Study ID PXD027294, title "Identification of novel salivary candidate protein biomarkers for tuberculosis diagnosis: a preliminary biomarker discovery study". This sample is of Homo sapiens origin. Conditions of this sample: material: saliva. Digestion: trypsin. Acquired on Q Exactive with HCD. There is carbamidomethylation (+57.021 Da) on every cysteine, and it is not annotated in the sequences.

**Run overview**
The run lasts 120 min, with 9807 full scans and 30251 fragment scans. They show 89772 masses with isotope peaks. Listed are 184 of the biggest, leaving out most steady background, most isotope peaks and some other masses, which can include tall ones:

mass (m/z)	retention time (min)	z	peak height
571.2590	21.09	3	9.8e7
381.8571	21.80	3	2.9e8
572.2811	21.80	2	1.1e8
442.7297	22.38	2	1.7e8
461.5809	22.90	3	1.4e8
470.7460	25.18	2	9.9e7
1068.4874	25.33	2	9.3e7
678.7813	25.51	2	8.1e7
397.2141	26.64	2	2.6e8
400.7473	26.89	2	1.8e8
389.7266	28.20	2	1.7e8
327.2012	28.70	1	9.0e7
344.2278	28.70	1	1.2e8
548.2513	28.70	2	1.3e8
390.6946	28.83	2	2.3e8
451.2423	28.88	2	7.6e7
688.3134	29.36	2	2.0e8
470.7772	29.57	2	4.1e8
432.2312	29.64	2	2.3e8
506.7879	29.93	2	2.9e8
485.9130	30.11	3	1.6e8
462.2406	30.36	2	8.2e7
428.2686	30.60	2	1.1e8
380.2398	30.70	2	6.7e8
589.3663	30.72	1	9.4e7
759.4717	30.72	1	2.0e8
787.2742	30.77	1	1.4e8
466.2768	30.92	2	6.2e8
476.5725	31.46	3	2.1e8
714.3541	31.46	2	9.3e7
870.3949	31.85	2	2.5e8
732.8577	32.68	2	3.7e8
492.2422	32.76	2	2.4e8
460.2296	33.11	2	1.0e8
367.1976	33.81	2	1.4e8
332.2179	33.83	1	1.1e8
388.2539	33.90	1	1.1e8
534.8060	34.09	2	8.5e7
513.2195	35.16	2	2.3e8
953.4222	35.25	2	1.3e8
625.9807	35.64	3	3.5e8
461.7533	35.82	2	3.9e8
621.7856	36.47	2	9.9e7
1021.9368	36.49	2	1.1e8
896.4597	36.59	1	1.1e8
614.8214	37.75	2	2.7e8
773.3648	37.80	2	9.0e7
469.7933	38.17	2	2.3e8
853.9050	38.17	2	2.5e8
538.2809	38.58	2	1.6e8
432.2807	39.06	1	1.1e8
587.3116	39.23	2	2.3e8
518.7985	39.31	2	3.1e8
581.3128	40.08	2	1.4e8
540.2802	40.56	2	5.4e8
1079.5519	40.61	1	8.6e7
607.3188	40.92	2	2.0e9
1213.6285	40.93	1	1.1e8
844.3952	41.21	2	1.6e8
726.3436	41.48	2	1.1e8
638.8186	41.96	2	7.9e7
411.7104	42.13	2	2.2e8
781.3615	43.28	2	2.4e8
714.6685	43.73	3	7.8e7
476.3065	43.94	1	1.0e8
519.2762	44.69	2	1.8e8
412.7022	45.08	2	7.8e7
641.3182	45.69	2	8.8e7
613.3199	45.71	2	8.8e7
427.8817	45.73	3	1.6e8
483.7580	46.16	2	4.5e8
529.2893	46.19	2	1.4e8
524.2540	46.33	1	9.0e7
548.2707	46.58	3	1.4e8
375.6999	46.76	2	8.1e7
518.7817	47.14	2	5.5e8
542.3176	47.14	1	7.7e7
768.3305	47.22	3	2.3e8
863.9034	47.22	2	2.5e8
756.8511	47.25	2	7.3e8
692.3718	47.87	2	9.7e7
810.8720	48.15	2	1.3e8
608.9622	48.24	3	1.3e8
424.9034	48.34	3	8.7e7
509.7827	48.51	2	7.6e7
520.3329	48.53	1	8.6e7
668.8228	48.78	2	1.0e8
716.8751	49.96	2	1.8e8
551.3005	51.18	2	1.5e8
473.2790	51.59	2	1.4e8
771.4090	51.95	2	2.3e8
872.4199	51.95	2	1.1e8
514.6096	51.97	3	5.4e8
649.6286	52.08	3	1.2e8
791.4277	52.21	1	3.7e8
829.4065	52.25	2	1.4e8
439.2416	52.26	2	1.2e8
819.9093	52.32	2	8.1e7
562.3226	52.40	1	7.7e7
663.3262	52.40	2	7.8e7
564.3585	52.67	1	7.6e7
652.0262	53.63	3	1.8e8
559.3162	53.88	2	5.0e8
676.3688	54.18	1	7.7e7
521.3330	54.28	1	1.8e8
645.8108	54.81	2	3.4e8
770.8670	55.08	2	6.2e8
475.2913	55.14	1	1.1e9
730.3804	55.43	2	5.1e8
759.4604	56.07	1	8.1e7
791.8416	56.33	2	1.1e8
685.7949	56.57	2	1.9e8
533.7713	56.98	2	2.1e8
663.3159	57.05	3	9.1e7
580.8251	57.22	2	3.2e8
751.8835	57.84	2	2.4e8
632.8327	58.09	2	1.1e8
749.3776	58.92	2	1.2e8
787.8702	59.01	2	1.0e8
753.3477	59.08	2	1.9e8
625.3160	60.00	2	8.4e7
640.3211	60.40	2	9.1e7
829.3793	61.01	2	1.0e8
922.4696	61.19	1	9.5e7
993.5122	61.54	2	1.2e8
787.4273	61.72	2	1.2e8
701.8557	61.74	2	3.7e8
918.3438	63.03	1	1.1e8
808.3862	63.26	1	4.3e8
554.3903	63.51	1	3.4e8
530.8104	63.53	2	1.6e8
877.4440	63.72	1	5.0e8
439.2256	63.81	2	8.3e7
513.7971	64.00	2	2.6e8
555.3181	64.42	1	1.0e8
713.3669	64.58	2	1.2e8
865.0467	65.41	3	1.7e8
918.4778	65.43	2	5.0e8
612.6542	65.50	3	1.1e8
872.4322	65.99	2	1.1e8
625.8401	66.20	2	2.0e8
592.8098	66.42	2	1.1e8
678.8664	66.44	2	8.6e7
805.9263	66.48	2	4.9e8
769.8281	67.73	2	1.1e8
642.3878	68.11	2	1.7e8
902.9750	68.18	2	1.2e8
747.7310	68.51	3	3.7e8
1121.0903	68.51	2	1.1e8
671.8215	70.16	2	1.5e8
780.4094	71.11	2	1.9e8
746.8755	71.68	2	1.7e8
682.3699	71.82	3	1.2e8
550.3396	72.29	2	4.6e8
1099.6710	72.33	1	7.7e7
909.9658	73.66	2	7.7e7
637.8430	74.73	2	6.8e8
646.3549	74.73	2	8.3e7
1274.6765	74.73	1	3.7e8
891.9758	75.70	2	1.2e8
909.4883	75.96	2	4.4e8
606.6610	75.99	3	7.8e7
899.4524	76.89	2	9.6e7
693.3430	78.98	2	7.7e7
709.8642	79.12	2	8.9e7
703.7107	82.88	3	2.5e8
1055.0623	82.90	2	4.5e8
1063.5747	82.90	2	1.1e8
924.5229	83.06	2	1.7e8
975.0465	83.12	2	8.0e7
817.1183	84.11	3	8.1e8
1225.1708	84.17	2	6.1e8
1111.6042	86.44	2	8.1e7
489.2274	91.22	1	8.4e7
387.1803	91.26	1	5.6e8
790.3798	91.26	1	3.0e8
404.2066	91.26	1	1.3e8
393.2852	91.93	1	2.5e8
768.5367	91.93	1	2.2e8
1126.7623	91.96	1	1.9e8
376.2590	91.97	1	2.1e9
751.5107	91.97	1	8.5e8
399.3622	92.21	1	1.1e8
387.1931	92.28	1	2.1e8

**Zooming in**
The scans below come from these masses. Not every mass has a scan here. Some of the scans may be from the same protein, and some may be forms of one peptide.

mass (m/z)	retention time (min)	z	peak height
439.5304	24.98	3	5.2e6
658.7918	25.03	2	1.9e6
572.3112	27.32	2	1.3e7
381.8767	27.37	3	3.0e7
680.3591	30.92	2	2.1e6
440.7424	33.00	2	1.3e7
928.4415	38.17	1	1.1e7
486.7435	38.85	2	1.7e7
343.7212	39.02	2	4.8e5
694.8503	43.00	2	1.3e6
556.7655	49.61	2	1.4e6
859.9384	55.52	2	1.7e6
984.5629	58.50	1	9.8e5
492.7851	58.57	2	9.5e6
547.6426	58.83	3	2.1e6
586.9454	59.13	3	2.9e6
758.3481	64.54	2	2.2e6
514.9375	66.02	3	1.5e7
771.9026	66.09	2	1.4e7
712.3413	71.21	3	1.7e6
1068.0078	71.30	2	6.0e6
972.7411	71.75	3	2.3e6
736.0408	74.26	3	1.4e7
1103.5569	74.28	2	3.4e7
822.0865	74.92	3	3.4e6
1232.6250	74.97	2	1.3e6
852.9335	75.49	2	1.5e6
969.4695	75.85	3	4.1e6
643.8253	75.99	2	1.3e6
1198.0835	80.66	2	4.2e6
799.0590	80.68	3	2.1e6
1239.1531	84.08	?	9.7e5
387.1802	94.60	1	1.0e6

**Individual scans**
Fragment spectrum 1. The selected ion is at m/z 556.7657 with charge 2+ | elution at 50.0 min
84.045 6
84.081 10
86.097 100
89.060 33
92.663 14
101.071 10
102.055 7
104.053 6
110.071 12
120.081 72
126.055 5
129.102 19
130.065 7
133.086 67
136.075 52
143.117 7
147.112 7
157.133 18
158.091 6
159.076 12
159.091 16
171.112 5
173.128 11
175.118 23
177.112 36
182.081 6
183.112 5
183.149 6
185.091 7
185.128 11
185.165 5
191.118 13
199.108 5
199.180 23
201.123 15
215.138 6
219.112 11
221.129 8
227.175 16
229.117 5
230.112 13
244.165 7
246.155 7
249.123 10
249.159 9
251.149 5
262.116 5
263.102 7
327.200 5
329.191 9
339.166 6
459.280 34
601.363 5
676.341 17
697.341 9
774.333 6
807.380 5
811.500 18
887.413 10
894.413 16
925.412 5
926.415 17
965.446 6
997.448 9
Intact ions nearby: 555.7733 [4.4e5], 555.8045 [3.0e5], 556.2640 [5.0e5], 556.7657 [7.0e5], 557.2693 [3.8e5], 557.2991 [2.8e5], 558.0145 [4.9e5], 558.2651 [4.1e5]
Ions assigned: 86.097 [imm. L/I], 120.081 [imm. F], 175.118 [y1], 676.341 [y6], 894.413 [y8], 191.118 [a2], 219.112 [b2], 246.155 [y2], 102.055 [imm. E], 84.045 [imm. E-H2O], 158.091 [y1-NH3], 965.446 [y9], 104.053 [imm. M], 807.380 [y7]
Rank 1: FASMGMLEAR
Confidence in the match: 0.90

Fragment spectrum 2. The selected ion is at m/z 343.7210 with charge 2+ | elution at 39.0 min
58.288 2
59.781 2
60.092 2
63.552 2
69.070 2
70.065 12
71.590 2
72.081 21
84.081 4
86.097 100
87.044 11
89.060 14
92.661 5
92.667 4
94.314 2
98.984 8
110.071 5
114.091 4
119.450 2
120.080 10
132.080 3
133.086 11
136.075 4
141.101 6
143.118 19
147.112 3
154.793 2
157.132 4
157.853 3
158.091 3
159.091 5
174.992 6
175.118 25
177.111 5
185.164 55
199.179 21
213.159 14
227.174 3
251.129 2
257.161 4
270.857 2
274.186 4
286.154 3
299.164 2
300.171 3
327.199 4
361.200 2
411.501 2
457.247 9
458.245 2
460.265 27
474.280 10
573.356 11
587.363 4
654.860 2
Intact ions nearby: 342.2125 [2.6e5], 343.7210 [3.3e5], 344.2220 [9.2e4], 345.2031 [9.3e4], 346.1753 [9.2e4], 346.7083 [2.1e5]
Ions assigned: 86.097 [imm. L/I], 185.164 [a2], 175.118 [y1], 72.081 [imm. V], 213.159 [b2], 573.356 [y6], 474.280 [y5], 457.247 [y5-NH3], 327.199 [b4], 84.081 [imm. K-NH3], 158.091 [y1-NH3]
Rank 1: IVGGGKR
Confidence in the match: 0.85

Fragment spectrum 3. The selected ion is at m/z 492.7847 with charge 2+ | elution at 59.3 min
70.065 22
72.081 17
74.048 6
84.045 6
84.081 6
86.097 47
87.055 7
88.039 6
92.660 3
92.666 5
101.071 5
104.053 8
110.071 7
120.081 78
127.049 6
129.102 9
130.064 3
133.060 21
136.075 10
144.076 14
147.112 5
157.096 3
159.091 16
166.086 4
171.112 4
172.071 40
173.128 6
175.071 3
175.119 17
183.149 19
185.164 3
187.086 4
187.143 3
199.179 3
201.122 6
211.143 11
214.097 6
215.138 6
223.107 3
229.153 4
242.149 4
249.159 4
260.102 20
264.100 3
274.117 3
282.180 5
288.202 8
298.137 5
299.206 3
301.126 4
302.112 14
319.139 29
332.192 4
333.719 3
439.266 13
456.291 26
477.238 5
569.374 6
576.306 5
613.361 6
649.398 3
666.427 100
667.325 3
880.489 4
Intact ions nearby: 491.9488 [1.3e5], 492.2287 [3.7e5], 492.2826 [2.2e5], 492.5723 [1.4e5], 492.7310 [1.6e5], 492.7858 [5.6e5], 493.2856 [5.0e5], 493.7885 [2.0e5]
Ions assigned: 666.427 [y6], 120.081 [imm. F], 86.097 [imm. L/I], 172.071 [b2], 319.139 [b3], 456.291 [y4], 70.065 [imm. P], 183.149 [internal PL-CO], 175.119 [y1], 302.112 [b3-NH3], 144.076 [a2], 439.266 [y4-NH3], 211.143 [internal PL], 87.055 [a1], 569.374 [y5], 282.180 [internal PLA], 301.126 [b3-H2O], 649.398 [y6-NH3], 333.719 [y6++]
Rank 1: NGFPLPLAR
Confidence in the match: 0.99

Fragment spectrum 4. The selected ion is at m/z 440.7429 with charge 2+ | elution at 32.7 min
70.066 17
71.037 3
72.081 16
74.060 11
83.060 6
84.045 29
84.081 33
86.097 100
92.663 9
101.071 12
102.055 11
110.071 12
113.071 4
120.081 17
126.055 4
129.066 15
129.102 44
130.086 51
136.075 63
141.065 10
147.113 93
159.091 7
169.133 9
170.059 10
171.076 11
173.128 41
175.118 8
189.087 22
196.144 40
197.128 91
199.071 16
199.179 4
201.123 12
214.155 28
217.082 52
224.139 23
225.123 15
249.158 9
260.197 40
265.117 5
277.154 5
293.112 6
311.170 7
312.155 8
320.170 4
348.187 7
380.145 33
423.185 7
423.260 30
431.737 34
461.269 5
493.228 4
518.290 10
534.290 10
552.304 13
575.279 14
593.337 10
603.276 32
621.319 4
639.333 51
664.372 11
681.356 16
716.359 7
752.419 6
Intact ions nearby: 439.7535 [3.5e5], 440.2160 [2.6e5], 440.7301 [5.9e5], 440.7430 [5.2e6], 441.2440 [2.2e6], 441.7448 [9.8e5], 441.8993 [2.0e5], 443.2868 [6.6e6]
Ions assigned: 86.097 [imm. L/I], 147.113 [y1], 136.075 [imm. Y], 217.082 [internal SE], 639.333 [y5], 130.086 [y1-NH3], 129.102 [y1-H2O], 173.128 [internal LS-CO], 260.197 [y2], 431.737 [p-H2O++], 380.145 [internal SEY], 84.081 [imm. K-NH3], 603.276 [b5-H2O], 423.260 [y3], 84.045 [imm. E-H2O], 214.155 [a2], 224.139 [b2-H2O], 189.087 [internal SE-CO], 199.071 [internal SE-H2O], 225.123 [b2-NH3], 552.304 [y4], 101.071 [a1], 201.123 [internal LS], 102.055 [imm. E], 534.290 [y4-H2O], 249.158 [internal YL-CO], 312.155 [b3-NH3], 716.359 [b6-H2O], 311.170 [b3-H2O], 752.419 [y6], 293.112 [internal EY], 277.154 [internal YL], 265.117 [internal EY-CO], 621.319 [y5-H2O], 320.170 [y5++], 493.228 [internal LSEY]
Rank 1: QLSEYLK
Confidence in the match: 0.99

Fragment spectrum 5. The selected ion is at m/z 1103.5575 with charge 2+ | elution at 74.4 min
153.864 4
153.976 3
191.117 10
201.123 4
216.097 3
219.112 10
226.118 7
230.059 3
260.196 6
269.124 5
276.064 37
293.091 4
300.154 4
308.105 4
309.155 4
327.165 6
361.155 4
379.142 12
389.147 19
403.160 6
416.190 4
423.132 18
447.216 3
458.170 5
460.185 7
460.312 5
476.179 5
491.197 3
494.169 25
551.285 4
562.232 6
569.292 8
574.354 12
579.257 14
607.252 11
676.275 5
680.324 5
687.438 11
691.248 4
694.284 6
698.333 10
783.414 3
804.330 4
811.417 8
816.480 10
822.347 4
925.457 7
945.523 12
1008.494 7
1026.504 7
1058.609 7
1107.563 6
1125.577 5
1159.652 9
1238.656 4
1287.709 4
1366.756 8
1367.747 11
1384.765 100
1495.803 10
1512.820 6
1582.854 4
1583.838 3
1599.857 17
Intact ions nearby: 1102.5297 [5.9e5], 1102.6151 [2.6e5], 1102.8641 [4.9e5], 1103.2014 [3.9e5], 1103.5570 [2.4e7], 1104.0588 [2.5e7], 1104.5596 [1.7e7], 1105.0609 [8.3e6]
Ions assigned: 1384.765 [y12], 276.064 [internal CD], 494.169 [b4], 389.147 [internal CDL], 423.132 [internal FCD], 1599.857 [y14], 579.257 [a5], 379.142 [b3], 574.354 [y5], 945.523 [y8], 607.252 [b5], 1367.747 [y12-NH3], 687.438 [y6], 816.480 [y7], 191.117 [a2], 698.333 [internal PQTLEE], 219.112 [b2], 1495.803 [y13-NH3], 1159.652 [y10], 1366.756 [y12-H2O], 569.292 [internal PQTLE], 1058.609 [y9], 226.118 [internal QP], 260.196 [y2], 694.284 [b6], 1512.820 [y13], 327.165 [internal PQT], 460.312 [y4], 676.275 [b6-H2O], 476.179 [internal CDLS], 308.105 [internal FC], 804.330 [b7-H2O], 201.123 [internal LS], 1287.709 [y11], 309.155 [internal PQT-H2O], 822.347 [b7], 216.097 [internal SQ]
Rank 1: AFCDLSQPQTLEELNTVLK
Confidence in the match: 0.99

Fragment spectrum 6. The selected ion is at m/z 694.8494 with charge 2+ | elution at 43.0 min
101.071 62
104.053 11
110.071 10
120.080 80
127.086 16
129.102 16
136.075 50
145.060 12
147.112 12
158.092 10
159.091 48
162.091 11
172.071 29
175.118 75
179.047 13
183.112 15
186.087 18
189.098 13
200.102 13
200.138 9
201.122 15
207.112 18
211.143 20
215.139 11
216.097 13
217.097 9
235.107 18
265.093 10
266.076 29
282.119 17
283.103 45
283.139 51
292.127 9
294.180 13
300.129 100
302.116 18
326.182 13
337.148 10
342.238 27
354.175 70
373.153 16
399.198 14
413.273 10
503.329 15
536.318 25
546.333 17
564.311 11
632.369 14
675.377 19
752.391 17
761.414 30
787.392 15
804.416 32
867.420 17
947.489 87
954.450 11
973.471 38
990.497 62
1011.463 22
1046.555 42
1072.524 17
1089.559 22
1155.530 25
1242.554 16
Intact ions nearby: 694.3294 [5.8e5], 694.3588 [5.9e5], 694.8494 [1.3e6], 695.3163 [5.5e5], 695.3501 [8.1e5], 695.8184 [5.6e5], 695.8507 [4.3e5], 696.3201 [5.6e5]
Ions assigned: 300.129 [b3], 175.118 [y1], 990.497 [y7], 101.071 [imm. Q], 159.091 [imm. W], 283.103 [b3-NH3], 973.471 [y7-NH3], 804.416 [y6], 172.071 [b2], 1089.559 [y8], 675.377 [y5], 282.119 [b3-H2O], 546.333 [y4], 787.392 [y6-NH3], 399.198 [b4], 158.092 [y1-NH3]
Rank 1: NGQVWEESLK[Carbamyl]R
Confidence in the match: 0.85

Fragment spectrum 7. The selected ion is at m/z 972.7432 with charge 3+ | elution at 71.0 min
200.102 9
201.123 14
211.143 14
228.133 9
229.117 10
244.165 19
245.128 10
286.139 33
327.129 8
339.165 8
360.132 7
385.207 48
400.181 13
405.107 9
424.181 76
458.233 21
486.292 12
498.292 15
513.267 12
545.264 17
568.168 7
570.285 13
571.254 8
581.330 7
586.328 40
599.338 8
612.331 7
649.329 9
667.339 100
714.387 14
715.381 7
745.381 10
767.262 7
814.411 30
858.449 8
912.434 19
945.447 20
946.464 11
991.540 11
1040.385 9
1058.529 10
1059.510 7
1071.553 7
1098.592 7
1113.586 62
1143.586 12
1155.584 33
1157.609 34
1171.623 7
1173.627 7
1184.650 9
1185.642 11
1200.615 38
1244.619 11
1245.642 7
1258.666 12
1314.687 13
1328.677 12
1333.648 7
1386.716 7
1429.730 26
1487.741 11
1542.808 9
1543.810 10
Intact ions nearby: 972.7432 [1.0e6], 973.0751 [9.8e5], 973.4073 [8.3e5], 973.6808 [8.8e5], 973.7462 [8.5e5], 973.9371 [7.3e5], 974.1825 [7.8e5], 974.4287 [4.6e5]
Ions assigned: 667.339 [y6], 424.181 [internal PPND], 1155.584 [y10], 814.411 [y7], 945.447 [y8], 244.165 [y2], 570.285 [y5], 1058.529 [y9], 405.107 [internal CDE], 1040.385 [b8], 649.329 [y6-H2O], 200.102 [b2], 327.129 [internal PND], 360.132 [b3], 767.262 [b6], 568.168 [internal CDEY]
Rank 1: AQCDEYCIQGDNCFPIMFPPNDPK
Confidence in the match: 0.90

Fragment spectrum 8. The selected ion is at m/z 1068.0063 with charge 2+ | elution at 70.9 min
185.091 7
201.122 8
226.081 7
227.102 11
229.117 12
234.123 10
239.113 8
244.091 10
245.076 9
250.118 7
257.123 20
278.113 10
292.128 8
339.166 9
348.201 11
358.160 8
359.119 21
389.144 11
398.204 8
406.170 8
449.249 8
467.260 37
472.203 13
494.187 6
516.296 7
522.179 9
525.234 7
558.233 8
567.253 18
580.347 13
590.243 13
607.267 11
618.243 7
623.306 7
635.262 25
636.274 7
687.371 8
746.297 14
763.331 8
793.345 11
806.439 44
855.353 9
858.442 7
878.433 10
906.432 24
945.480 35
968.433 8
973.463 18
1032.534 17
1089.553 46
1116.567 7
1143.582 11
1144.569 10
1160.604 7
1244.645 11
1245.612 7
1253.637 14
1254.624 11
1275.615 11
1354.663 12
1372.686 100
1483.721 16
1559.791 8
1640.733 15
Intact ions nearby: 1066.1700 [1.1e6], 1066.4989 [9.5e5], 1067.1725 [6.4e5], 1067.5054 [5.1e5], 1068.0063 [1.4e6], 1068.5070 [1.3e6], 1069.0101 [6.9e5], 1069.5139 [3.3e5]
Ions assigned: 1372.686 [y12], 1089.553 [y10], 806.439 [y7], 467.260 [y4], 635.262 [b5], 359.119 [internal DEN], 257.123 [y2], 567.253 [internal PWGPE], 1032.534 [y9], 1483.721 [y13-NH3], 746.297 [b6-NH3], 472.203 [b4], 580.347 [y5], 229.117 [b2], 1354.663 [y12-H2O], 607.267 [a5], 227.102 [internal PE], 348.201 [internal PLH], 244.091 [internal EN], 278.113 [internal NY], 522.179 [internal DENY], 245.076 [internal DE], 358.160 [b3], 449.249 [y4-H2O], 292.128 [internal YQ], 763.331 [b6], 239.113 [y2-H2O], 406.170 [internal NYQ], 201.122 [a2], 250.118 [internal NY-CO], 618.243 [b5-NH3], 226.081 [internal EN-H2O]
Rank 1: LDENYQPWGPEPELPLHT
Confidence in the match: 0.99

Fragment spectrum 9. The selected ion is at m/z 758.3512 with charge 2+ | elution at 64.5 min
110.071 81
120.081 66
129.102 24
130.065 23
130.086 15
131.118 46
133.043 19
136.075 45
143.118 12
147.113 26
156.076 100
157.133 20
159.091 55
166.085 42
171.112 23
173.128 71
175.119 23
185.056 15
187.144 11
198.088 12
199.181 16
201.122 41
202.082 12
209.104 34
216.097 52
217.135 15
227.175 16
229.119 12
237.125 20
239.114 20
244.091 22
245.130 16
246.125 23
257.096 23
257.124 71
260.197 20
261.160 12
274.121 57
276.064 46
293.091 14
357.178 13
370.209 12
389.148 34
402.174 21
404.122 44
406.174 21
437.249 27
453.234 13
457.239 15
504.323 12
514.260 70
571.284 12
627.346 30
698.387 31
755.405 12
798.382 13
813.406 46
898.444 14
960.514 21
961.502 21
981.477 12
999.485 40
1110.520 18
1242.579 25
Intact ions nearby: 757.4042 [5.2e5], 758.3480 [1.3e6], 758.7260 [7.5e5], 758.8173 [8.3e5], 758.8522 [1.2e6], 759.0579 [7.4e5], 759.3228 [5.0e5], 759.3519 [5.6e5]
Ions assigned: 156.076 [y1], 110.071 [imm. H], 257.124 [y2], 514.260 [y5], 274.121 [b2], 159.091 [imm. W], 813.406 [y8], 404.122 [internal CDQ], 999.485 [y9], 389.148 [b3], 698.387 [y7], 627.346 [y6], 1242.579 [y11], 246.125 [a2], 239.114 [y2-H2O], 133.043 [imm. C(cam)], 1110.520 [y10-NH3], 457.239 [y4], 357.178 [internal DALG], 981.477 [y9-H2O], 370.209 [y3]
Rank 1: ICDQWDALGSLTH
Confidence in the match: 0.99

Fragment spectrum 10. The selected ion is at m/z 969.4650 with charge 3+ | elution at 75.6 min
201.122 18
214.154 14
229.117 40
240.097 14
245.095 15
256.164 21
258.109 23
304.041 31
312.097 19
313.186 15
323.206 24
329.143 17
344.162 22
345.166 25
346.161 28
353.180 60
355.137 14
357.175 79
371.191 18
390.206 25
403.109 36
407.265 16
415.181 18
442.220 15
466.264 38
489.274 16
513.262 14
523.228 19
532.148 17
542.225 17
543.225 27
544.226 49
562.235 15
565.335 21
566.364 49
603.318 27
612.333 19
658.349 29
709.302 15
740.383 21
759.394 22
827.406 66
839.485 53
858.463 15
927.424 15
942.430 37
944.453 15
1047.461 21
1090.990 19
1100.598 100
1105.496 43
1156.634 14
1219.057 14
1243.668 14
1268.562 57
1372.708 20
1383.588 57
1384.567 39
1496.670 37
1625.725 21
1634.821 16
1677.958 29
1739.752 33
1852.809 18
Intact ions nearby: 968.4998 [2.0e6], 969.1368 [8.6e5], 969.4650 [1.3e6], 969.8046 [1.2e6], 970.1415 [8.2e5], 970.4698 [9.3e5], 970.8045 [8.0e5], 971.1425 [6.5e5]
Ions assigned: 357.175 [b3], 827.406 [y7], 353.180 [internal EQI-H2O], 1383.588 [y11], 1268.562 [y10], 1105.496 [y9], 229.117 [b2], 1496.670 [y12], 942.430 [y8], 1739.752 [y14], 603.318 [y5], 390.206 [y3], 1047.461 [y17-NH3++], 256.164 [internal IAA], 740.383 [y6], 1625.725 [y13], 612.333 [b6], 201.122 [a2], 371.191 [internal EQI], 489.274 [y4], 313.186 [internal QIA], 1219.057 [y21++]
Rank 1: VEQIAAIAQ[Deamidated]ELNELDYYDSHNVNTR
Confidence in the match: 0.35
Other contenders: VEQIAAIAQELNELDYYDSHNVNTR isolated at M+1 [0.25]; VEQIAAIAQELN[Deamidated]ELDYYDSHNVNTR [0.20]

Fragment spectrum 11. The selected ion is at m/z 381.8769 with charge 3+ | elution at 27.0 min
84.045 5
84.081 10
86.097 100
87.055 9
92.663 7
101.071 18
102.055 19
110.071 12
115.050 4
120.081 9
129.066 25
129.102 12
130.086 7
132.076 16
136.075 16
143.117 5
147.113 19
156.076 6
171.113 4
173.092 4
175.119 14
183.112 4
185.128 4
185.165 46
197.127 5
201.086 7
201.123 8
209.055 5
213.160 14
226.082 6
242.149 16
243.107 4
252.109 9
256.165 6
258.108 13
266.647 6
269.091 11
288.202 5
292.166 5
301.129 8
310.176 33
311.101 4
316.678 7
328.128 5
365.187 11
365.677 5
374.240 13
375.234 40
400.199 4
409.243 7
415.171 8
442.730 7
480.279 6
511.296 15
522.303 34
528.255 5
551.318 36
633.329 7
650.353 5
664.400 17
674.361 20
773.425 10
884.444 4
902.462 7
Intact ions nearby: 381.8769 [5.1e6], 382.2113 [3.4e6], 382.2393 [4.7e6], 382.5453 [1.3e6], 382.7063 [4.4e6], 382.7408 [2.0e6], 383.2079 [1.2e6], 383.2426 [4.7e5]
Ions assigned: 86.097 [imm. L/I], 674.361 [y5], 147.113 [y1], 102.055 [imm. E], 136.075 [imm. Y], 242.149 [b3], 511.296 [y4], 374.240 [y3], 258.108 [internal GAE], 129.102 [y1-H2O], 110.071 [imm. H], 84.081 [imm. K-NH3], 773.425 [y6], 87.055 [imm. N], 415.171 [internal YHN], 130.086 [y1-NH3], 442.730 [y7-H2O++], 633.329 [b6], 902.462 [y7], 84.045 [imm. E-H2O], 528.255 [internal YHNL], 143.117 [a2], 171.113 [b2], 400.199 [internal VYH]
Rank 1: IGAEVYHNLK
Confidence in the match: 0.99
Likely also present: VLAAVYK [z=2] - 213.160 [b2], 310.176 [y2], 409.243 [y3], 480.279 [y4], 551.318 [y5], 664.400 [y6]

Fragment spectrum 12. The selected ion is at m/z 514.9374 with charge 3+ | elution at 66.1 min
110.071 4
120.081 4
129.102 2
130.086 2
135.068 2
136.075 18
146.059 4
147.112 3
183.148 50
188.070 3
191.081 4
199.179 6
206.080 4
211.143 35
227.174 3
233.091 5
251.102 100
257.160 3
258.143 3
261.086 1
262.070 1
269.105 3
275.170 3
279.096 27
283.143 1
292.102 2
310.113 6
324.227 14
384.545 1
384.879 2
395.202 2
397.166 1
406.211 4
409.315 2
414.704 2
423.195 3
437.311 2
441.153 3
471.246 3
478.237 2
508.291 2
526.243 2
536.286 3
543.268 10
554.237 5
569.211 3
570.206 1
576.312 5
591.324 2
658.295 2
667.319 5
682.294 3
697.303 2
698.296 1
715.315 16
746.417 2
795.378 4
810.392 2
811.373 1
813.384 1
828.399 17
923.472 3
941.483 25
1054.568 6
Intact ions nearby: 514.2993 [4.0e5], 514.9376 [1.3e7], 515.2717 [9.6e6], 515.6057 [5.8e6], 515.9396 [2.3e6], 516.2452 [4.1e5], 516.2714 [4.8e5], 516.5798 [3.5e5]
Ions assigned: 251.102 [a2], 183.148 [internal LP-CO], 211.143 [internal LP], 279.096 [b2], 941.483 [y8], 136.075 [imm. Y], 828.399 [y7], 715.315 [y6], 324.227 [internal LPI], 543.268 [y4], 1054.568 [y9], 310.113 [internal GDH], 199.179 [internal IL-CO], 576.312 [y10++], 406.211 [y3], 110.071 [imm. H], 441.153 [internal GDHM], 275.170 [y2], 923.472 [y8-H2O], 147.112 [y1], 258.143 [y2-NH3], 423.195 [internal LGDH], 227.174 [internal IL], 471.246 [y8++], 257.160 [y2-H2O], 269.105 [internal HM], 437.311 [internal LPIL], 658.295 [y5], 129.102 [y1-H2O], 414.704 [y7++], 130.086 [y1-NH3], 697.303 [y6-H2O], 810.392 [y7-H2O], 384.879 [y10+++ 13C], 526.243 [y4-NH3], 384.545 [y10+++], 811.373 [y7-NH3], 261.086 [b2-H2O], 698.296 [y6-NH3], 397.166 [internal HMQ]
Rank 1: DYLPILLGDHMQK
Confidence in the match: 0.99

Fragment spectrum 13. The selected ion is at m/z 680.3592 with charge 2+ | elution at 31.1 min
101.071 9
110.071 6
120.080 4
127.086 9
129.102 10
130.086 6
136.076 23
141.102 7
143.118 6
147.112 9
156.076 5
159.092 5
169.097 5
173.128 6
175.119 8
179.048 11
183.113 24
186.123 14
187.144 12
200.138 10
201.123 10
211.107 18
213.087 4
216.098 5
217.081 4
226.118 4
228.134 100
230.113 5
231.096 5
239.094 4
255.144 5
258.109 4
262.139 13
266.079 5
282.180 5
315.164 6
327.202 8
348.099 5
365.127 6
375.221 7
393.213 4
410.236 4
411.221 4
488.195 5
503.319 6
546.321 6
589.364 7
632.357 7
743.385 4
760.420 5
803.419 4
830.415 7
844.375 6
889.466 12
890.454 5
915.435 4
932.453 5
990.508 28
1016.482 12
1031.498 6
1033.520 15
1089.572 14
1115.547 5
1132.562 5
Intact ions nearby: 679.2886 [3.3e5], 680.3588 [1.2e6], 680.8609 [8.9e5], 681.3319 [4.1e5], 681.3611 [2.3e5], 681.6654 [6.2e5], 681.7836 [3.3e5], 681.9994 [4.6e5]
Ions assigned: 228.134 [b2], 183.113 [internal VT-H2O], 211.107 [b2-NH3], 1033.520 [y8], 262.139 [y2], 1016.482 [y8-NH3], 200.138 [a2], 201.123 [internal VT], 129.102 [y1-H2O], 101.071 [imm. Q], 147.112 [y1], 327.202 [b3], 375.221 [y3], 130.086 [y1-NH3], 546.321 [y4], 173.128 [internal VT-CO], 315.164 [internal NVT], 932.453 [y7], 230.113 [internal EQ-CO], 1115.547 [y9-NH3], 488.195 [internal TEQE], 1132.562 [y9], 231.096 [internal TE], 411.221 [b4-NH3], 915.435 [y7-NH3], 410.236 [b4-H2O], 393.213 [y6-H2O++], 213.087 [internal TE-H2O], 803.419 [y6], 258.109 [internal EQ]
Rank 1: LNVTEQEK[Carbamyl]IDK
Confidence in the match: 0.65

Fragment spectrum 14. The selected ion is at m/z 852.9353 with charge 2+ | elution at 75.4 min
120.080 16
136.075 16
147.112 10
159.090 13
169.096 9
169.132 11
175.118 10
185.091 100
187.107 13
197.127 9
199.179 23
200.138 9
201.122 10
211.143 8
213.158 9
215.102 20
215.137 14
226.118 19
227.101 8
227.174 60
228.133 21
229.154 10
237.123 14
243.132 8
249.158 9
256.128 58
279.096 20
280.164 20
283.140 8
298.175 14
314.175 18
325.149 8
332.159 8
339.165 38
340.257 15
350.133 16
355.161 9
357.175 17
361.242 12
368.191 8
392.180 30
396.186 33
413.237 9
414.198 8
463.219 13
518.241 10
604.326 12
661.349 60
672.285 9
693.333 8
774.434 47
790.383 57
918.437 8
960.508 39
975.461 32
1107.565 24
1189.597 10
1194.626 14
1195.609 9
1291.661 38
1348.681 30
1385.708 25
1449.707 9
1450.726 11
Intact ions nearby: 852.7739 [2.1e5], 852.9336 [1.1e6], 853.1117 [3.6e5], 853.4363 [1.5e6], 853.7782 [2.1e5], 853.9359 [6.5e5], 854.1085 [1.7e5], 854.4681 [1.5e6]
Ions assigned: 185.091 [b2], 661.349 [y6], 256.128 [b3], 774.434 [y7], 960.508 [y8], 1291.661 [y11], 339.165 [b4-H2O], 396.186 [b5-H2O], 1348.681 [y12], 1107.565 [y9], 228.133 [a3], 357.175 [b4], 120.080 [imm. F], 215.137 [internal TL], 159.090 [imm. W], 361.242 [y3], 604.326 [y5], 147.112 [y1], 518.241 [internal PSFW], 197.127 [internal TL-H2O], 332.159 [internal PSF], 414.198 [b5]
Rank 1: [Acetyl]-AAATGPSFWLGNETLK
Confidence in the match: 0.99

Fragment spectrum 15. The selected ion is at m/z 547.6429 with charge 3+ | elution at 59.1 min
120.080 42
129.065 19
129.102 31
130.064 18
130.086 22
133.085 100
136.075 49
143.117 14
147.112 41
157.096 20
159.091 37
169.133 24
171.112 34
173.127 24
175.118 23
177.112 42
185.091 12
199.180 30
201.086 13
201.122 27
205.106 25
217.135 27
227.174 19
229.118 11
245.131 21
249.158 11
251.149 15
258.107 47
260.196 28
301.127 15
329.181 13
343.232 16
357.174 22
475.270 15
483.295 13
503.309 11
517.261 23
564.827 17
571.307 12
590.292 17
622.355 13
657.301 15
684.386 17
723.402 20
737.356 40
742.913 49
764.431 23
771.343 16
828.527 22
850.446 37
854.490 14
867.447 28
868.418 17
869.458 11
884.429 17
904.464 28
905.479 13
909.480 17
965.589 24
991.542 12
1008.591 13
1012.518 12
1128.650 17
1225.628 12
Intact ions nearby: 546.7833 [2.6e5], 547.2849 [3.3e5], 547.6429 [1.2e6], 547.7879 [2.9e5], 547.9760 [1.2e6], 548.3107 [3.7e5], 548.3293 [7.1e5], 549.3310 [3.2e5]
Ions assigned: none
Rank 1: none found

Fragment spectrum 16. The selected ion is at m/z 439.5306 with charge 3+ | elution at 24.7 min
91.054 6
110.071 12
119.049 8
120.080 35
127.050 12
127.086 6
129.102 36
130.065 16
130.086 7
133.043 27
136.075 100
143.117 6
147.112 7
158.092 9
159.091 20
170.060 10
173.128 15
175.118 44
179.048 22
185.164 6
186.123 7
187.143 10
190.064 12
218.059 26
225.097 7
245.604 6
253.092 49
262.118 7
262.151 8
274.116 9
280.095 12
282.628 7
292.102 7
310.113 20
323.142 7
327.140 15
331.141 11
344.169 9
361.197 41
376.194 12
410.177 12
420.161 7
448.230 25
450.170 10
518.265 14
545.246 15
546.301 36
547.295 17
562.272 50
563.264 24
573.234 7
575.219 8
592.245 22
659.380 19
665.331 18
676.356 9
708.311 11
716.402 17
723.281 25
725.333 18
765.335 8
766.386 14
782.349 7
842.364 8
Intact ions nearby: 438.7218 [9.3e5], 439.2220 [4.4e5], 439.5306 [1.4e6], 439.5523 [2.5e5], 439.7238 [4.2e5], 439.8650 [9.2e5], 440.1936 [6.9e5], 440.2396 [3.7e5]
Ions assigned: 136.075 [imm. Y], 562.272 [y4], 253.092 [b2], 175.118 [y1], 361.197 [y2], 448.230 [y3], 592.245 [b6], 159.091 [imm. W], 310.113 [b3], 725.333 [y5], 545.246 [y4-NH3], 127.050 [b2++], 110.071 [imm. H], 708.311 [y5-NH3], 274.116 [internal SW], 158.092 [y1-NH3], 344.169 [y2-NH3], 765.335 [y6-NH3], 575.219 [b6-NH3], 420.161 [b4-H2O], 292.102 [b3-H2O], 225.097 [a2], 782.349 [y6]
Rank 1: DHGQPGYNSWR
Confidence in the match: 0.99

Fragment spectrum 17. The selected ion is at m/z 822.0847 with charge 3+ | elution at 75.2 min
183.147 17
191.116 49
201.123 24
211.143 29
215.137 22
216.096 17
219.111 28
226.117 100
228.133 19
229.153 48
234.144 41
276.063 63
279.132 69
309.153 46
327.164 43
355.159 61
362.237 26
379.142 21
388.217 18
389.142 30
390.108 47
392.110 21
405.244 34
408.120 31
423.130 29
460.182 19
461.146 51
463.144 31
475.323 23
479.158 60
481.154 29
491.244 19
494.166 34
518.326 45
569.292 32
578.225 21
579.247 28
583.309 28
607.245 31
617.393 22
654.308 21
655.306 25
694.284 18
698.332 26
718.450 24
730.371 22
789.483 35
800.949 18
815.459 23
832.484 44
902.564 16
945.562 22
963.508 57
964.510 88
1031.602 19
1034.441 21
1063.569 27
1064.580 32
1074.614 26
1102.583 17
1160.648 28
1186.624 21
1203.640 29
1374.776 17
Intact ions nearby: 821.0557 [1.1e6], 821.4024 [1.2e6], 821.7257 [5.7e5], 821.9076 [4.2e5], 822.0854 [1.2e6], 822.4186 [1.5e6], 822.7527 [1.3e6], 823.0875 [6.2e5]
Against scan 5, this peptide measures about 258.13 Da heavier. Shared peaks include that scan's b2, b3, b4, b5 and b6. Moved by the same mass: that scan's y2 to 518.326 (y4 here), y4 to 718.450 (y6 here), y5 to 832.484 (y7 here), y6 to 945.562 (y8 here), y7 to 1074.614 (y9 here).
Ions assigned: 191.116 [a2], 309.153 [internal PQT-H2O], 518.326 [y4], 832.484 [y7], 327.164 [internal PQT], 234.144 [y2], 405.244 [y3], 494.166 [b4], 569.292 [internal PQTLE], 607.245 [b5], 1203.640 [y10], 423.130 [internal FCD], 219.111 [b2], 1074.614 [y9], 698.332 [internal PQTLEE], 718.450 [y6], 815.459 [y7-NH3], 617.393 [y5], 945.562 [y8], 379.142 [b3], 1186.624 [y10-NH3], 694.284 [b6], 388.217 [y3-NH3]
Rank 1: AFCDLSQPQTLEELNTVLK[Carbamyl]SK
Confidence in the match: 0.90

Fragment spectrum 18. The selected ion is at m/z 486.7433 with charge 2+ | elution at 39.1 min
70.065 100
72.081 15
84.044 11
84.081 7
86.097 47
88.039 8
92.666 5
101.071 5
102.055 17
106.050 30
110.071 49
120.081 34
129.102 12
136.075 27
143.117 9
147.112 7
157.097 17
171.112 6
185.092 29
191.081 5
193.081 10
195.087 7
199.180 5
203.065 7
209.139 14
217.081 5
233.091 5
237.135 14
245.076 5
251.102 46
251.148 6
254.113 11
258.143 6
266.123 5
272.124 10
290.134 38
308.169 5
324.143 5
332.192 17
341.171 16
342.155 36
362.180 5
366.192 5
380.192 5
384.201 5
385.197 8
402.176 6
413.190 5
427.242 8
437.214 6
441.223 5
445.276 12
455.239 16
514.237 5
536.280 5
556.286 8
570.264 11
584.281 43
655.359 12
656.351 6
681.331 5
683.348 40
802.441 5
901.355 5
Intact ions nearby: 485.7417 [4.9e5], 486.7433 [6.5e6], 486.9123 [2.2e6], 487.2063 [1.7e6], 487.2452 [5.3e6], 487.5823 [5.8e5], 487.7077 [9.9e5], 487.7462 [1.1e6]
Ions assigned: 70.065 [imm. P], 110.071 [imm. H], 86.097 [imm. L/I], 584.281 [b5], 683.348 [b6], 290.134 [y3], 342.155 [b3], 120.081 [imm. F], 106.050 [y1], 185.092 [internal PS], 157.097 [internal PS-CO], 102.055 [imm. E], 455.239 [b4], 72.081 [imm. V], 655.359 [a6], 84.044 [imm. E-H2O], 272.124 [y3-H2O], 193.081 [y2], 88.039 [y1-H2O], 427.242 [a4], 556.286 [a5], 195.087 [internal GH], 437.214 [internal GHLE], 251.148 [internal HL], 324.143 [b3-H2O], 308.169 [internal GHL], 380.192 [internal HLE], 362.180 [internal HLE-H2O]
Rank 1: FGHLEVPSS
Confidence in the match: 0.99

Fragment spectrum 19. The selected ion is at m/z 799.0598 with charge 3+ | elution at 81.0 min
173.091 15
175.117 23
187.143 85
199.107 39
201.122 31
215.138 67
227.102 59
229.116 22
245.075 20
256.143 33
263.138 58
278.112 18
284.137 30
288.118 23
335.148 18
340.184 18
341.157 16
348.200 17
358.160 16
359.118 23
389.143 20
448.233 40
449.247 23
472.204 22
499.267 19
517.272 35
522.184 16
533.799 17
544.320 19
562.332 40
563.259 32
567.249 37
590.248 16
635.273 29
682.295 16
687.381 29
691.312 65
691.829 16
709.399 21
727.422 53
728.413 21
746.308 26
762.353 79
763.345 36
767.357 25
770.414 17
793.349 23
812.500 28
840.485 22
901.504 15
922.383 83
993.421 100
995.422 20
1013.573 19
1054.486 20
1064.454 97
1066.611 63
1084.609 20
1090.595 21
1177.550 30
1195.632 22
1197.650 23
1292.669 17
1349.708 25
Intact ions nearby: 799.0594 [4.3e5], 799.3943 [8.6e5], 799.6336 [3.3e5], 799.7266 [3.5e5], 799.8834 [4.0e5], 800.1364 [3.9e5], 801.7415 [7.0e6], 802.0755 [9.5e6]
Against scan 8, this peptide measures about 260.16 Da heavier. Recurring here: that scan's b2, b3, b4 and b5. Shifted by that mass: that scan's y2 to 517.272 (y4 here), y4 to 727.422 (y6 here), y7 to 1066.611 (y9 here), y9 to 1292.669 (y11 here), y10 to 1349.708 (y12 here).
Ions assigned: 1066.611 [y9], 727.422 [y6], 562.332 [internal PLHTL], 517.272 [y4], 201.122 [a2], 687.381 [internal PELPLH], 635.273 [b5], 746.308 [b6-NH3], 1349.708 [y12], 359.118 [internal DEN], 449.247 [internal PLHT], 1195.632 [y10], 229.116 [b2], 840.485 [y7], 472.204 [b4], 709.399 [y6-H2O], 499.267 [y4-H2O], 340.184 [internal PEL], 348.200 [internal PLH], 533.799 [y9++], 1292.669 [y11], 522.184 [internal DENY], 341.157 [internal PWG], 358.160 [b3]
Rank 1: LDENYQPWGPEPELPLHTLF
Confidence in the match: 0.99

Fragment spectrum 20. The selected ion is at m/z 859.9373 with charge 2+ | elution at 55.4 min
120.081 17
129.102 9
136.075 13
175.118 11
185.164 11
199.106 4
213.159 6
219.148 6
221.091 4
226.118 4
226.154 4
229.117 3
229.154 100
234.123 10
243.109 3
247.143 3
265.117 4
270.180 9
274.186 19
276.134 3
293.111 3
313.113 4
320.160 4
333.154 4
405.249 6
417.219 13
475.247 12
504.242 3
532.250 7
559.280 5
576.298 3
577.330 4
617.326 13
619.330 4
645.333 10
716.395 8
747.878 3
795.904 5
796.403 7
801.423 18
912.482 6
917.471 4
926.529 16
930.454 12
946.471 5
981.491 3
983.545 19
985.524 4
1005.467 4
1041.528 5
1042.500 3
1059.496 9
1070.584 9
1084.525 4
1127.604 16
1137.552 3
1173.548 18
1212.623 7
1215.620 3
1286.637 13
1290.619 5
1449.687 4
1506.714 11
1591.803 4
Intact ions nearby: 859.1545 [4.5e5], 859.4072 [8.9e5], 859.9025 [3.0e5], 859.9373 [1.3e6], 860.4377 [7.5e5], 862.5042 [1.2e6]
Ions assigned: 1173.548 [y10], 801.423 [y7], 136.075 [imm. Y], 1286.637 [y11], 417.219 [y3], 930.454 [y8], 185.164 [a2], 175.118 [y1], 1506.714 [y13], 645.333 [y5], 1059.496 [y9], 270.180 [b3], 532.250 [y4], 213.159 [b2], 320.160 [internal VGY], 1449.687 [y12], 1042.500 [y9-NH3]
Rank 1: IVGYLNEEGVLDQNR
Confidence in the match: 0.99

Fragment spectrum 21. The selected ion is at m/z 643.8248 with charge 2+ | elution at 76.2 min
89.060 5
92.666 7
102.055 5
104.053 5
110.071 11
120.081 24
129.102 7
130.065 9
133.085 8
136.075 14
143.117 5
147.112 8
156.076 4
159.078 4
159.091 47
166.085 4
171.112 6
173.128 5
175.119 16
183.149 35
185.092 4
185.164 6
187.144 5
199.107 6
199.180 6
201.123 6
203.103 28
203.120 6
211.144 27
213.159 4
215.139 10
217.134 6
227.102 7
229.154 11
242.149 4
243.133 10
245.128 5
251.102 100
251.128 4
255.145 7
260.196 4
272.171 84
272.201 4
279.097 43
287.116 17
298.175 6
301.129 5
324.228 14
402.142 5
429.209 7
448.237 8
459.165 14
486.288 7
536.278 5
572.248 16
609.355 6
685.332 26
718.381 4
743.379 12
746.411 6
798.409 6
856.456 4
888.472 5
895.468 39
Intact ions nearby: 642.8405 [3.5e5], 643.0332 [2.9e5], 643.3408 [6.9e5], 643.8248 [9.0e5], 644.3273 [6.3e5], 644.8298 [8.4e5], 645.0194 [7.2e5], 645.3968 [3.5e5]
Against scan 12, the neutral mass is about 256.16 Da lighter. Recurring here: scan 12's b2. Shifted by that mass: that scan's y4 to 287.116 (y2 here), y5 to 402.142 (y3 here), y6 to 459.165 (y4 here), y7 to 572.248 (y5 here), y8 to 685.332 (y6 here).
Ions assigned: 251.102 [a2], 279.097 [b2], 895.468 [y8], 685.332 [y6], 287.116 [y2], 572.248 [y5], 324.228 [internal LPI], 136.075 [imm. Y], 459.165 [y4], 110.071 [imm. H], 448.237 [y8++], 609.355 [internal PILLGD], 798.409 [y7], 402.142 [y3], 104.053 [imm. M]
Rank 1: DYLPILLGDHM
Confidence in the match: 0.99

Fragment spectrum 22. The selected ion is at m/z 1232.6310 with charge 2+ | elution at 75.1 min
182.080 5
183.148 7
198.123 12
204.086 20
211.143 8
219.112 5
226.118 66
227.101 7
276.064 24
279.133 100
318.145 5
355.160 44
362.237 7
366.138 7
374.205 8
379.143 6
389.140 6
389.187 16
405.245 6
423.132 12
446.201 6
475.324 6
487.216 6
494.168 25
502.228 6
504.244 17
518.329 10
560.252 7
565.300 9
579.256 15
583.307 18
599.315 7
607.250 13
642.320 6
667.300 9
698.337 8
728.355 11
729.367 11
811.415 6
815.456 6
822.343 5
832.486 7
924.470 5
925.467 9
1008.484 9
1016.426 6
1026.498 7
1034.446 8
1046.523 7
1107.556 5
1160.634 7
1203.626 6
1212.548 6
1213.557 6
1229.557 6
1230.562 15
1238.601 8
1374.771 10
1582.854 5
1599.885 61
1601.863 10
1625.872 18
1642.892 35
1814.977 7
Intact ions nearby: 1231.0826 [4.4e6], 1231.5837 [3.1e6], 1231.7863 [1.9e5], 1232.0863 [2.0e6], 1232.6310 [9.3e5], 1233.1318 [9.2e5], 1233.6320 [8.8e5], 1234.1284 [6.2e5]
Ions assigned: 1642.892 [y14], 494.168 [b4], 1625.872 [y14-NH3], 579.256 [a5], 607.250 [b5], 518.329 [y4], 832.486 [y7], 379.143 [b3], 405.245 [y3], 815.456 [y7-NH3], 822.343 [b7], 219.112 [b2]
Rank 1: AFCDLSQPQTLEELNTVLK[Carbamyl]SK
Confidence in the match: 0.15
Other contenders: AFCDLSQPQTLEELNTVLKSK[Carbamyl] [0.15]

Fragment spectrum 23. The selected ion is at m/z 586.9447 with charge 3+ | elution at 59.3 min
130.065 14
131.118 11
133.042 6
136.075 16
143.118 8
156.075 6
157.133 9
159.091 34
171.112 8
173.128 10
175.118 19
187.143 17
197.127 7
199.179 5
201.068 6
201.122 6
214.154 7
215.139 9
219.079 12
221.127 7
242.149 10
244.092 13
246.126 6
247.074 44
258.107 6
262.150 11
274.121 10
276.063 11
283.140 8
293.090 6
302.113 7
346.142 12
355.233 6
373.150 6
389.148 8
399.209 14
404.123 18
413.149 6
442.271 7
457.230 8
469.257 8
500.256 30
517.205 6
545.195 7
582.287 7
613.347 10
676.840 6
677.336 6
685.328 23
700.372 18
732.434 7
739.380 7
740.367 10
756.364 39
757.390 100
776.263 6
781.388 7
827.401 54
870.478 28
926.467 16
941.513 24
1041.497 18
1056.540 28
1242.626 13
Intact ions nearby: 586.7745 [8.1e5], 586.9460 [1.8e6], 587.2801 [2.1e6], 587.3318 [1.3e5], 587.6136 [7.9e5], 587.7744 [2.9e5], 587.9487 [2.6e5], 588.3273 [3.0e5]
Relative to scan 9, this peptide measures about 243.12 Da heavier. Shared peaks include that scan's b2 and b3. Moved by the same mass: scan 9's y1 to 399.209 (y3 here), y2 to 500.256 (y4 here), y4 to 700.372 (y6 here), y5 to 757.390 (y7 here), y6 to 870.478 (y8 here).
Ions assigned: 757.390 [y7], 159.091 [imm. W], 500.256 [y4], 870.478 [y8], 1056.540 [y10], 941.513 [y9], 175.118 [y1], 700.372 [y6], 404.123 [internal CDQ], 187.143 [internal LT-CO], 399.209 [y3], 244.092 [internal DQ], 1242.626 [y11], 262.150 [y2], 276.063 [internal CD], 740.367 [y7-NH3], 274.121 [b2], 173.128 [internal SL-CO], 242.149 [internal ALG], 215.139 [internal LT], 143.118 [internal LG-CO], 171.112 [internal LG], 389.148 [b3], 739.380 [y7-H2O], 302.113 [internal WD], 545.195 [internal DQWD], 197.127 [internal LT-H2O], 677.336 [y12-H2O++ 13C], 517.205 [b4], 373.150 [internal WDA], 246.126 [a2], 133.042 [imm. C(cam)], 201.122 [internal SL], 676.840 [y12-H2O++]
Rank 1: ICDQWDALGSLTHSR
Confidence in the match: 0.99

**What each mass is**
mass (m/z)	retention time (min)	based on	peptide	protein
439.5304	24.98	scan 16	DHGQPGYNSWR	LPO
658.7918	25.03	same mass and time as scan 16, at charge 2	DHGQPGYNSWR	LPO
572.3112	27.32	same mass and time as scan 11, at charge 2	IGAEVYHNLK	ENO1
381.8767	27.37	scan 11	IGAEVYHNLK	ENO1
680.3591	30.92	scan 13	LNVTEQEK[Carbamyl]IDK (uncertain)	ENO1, if the peptide is right
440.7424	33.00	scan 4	QLSEYLK	LPO
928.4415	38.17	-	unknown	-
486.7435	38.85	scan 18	FGHLEVPSS	LPO
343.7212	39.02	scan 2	IVGGGKR	KRT4 (or a close relative), a contaminant
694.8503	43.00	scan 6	NGQVWEESLK[Carbamyl]R	LPO
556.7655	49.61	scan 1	FASMGMLEAR	CTSC
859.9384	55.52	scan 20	IVGYLNEEGVLDQNR	LPO
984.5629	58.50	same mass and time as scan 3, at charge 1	NGFPLPLAR	LPO
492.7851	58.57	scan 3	NGFPLPLAR	LPO
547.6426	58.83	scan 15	unknown	-
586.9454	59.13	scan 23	ICDQWDALGSLTHSR	ACTN4
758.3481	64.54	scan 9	ICDQWDALGSLTH	ACTN4
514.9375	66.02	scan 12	DYLPILLGDHMQK	LPO
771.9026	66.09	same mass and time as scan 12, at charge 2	DYLPILLGDHMQK	LPO
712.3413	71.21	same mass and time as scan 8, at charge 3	LDENYQPWGPEPELPLHT	LPO
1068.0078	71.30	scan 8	LDENYQPWGPEPELPLHT	LPO
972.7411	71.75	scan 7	AQCDEYCIQGDNCFPIMFPPNDPK	LPO
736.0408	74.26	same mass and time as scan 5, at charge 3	AFCDLSQPQTLEELNTVLK	LPO
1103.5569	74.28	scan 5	AFCDLSQPQTLEELNTVLK	LPO
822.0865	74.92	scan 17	AFCDLSQPQTLEELNTVLK[Carbamyl]SK	LPO
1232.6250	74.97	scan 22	AFCDLSQPQTLEELNTVLK[Carbamyl]SK (only a guess)	LPO, if the peptide is right
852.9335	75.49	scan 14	[Acetyl]-AAATGPSFWLGNETLK	PEPD
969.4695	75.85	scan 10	VEQIAAIAQ[Deamidated]ELNELDYYDSHNVNTR (only a guess)	ACTN4, if the peptide is right
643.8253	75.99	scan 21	DYLPILLGDHM	LPO
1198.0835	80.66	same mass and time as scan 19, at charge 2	LDENYQPWGPEPELPLHTLF	LPO
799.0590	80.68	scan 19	LDENYQPWGPEPELPLHTLF	LPO
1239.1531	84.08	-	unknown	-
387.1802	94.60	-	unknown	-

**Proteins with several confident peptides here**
- Scans 3, 4, 5, 6, 7, 8, 12, 16, 17, 18, 19, 20 and 21: 13 peptides of Lactoperoxidase (LPO, P22079). These scans cover residues 69-75, 87-97, 185-193, 199-213, 244-267, 428-440, 466-474, 478-497 and 560-591 of its 712 residues. Scan 22 may belong here too.
- Scans 9 and 23: 2 peptides of Alpha-actinin-4 (ACTN4, O43707). These scans cover residues 498-512 of its 911 residues. Scan 10 may belong here too.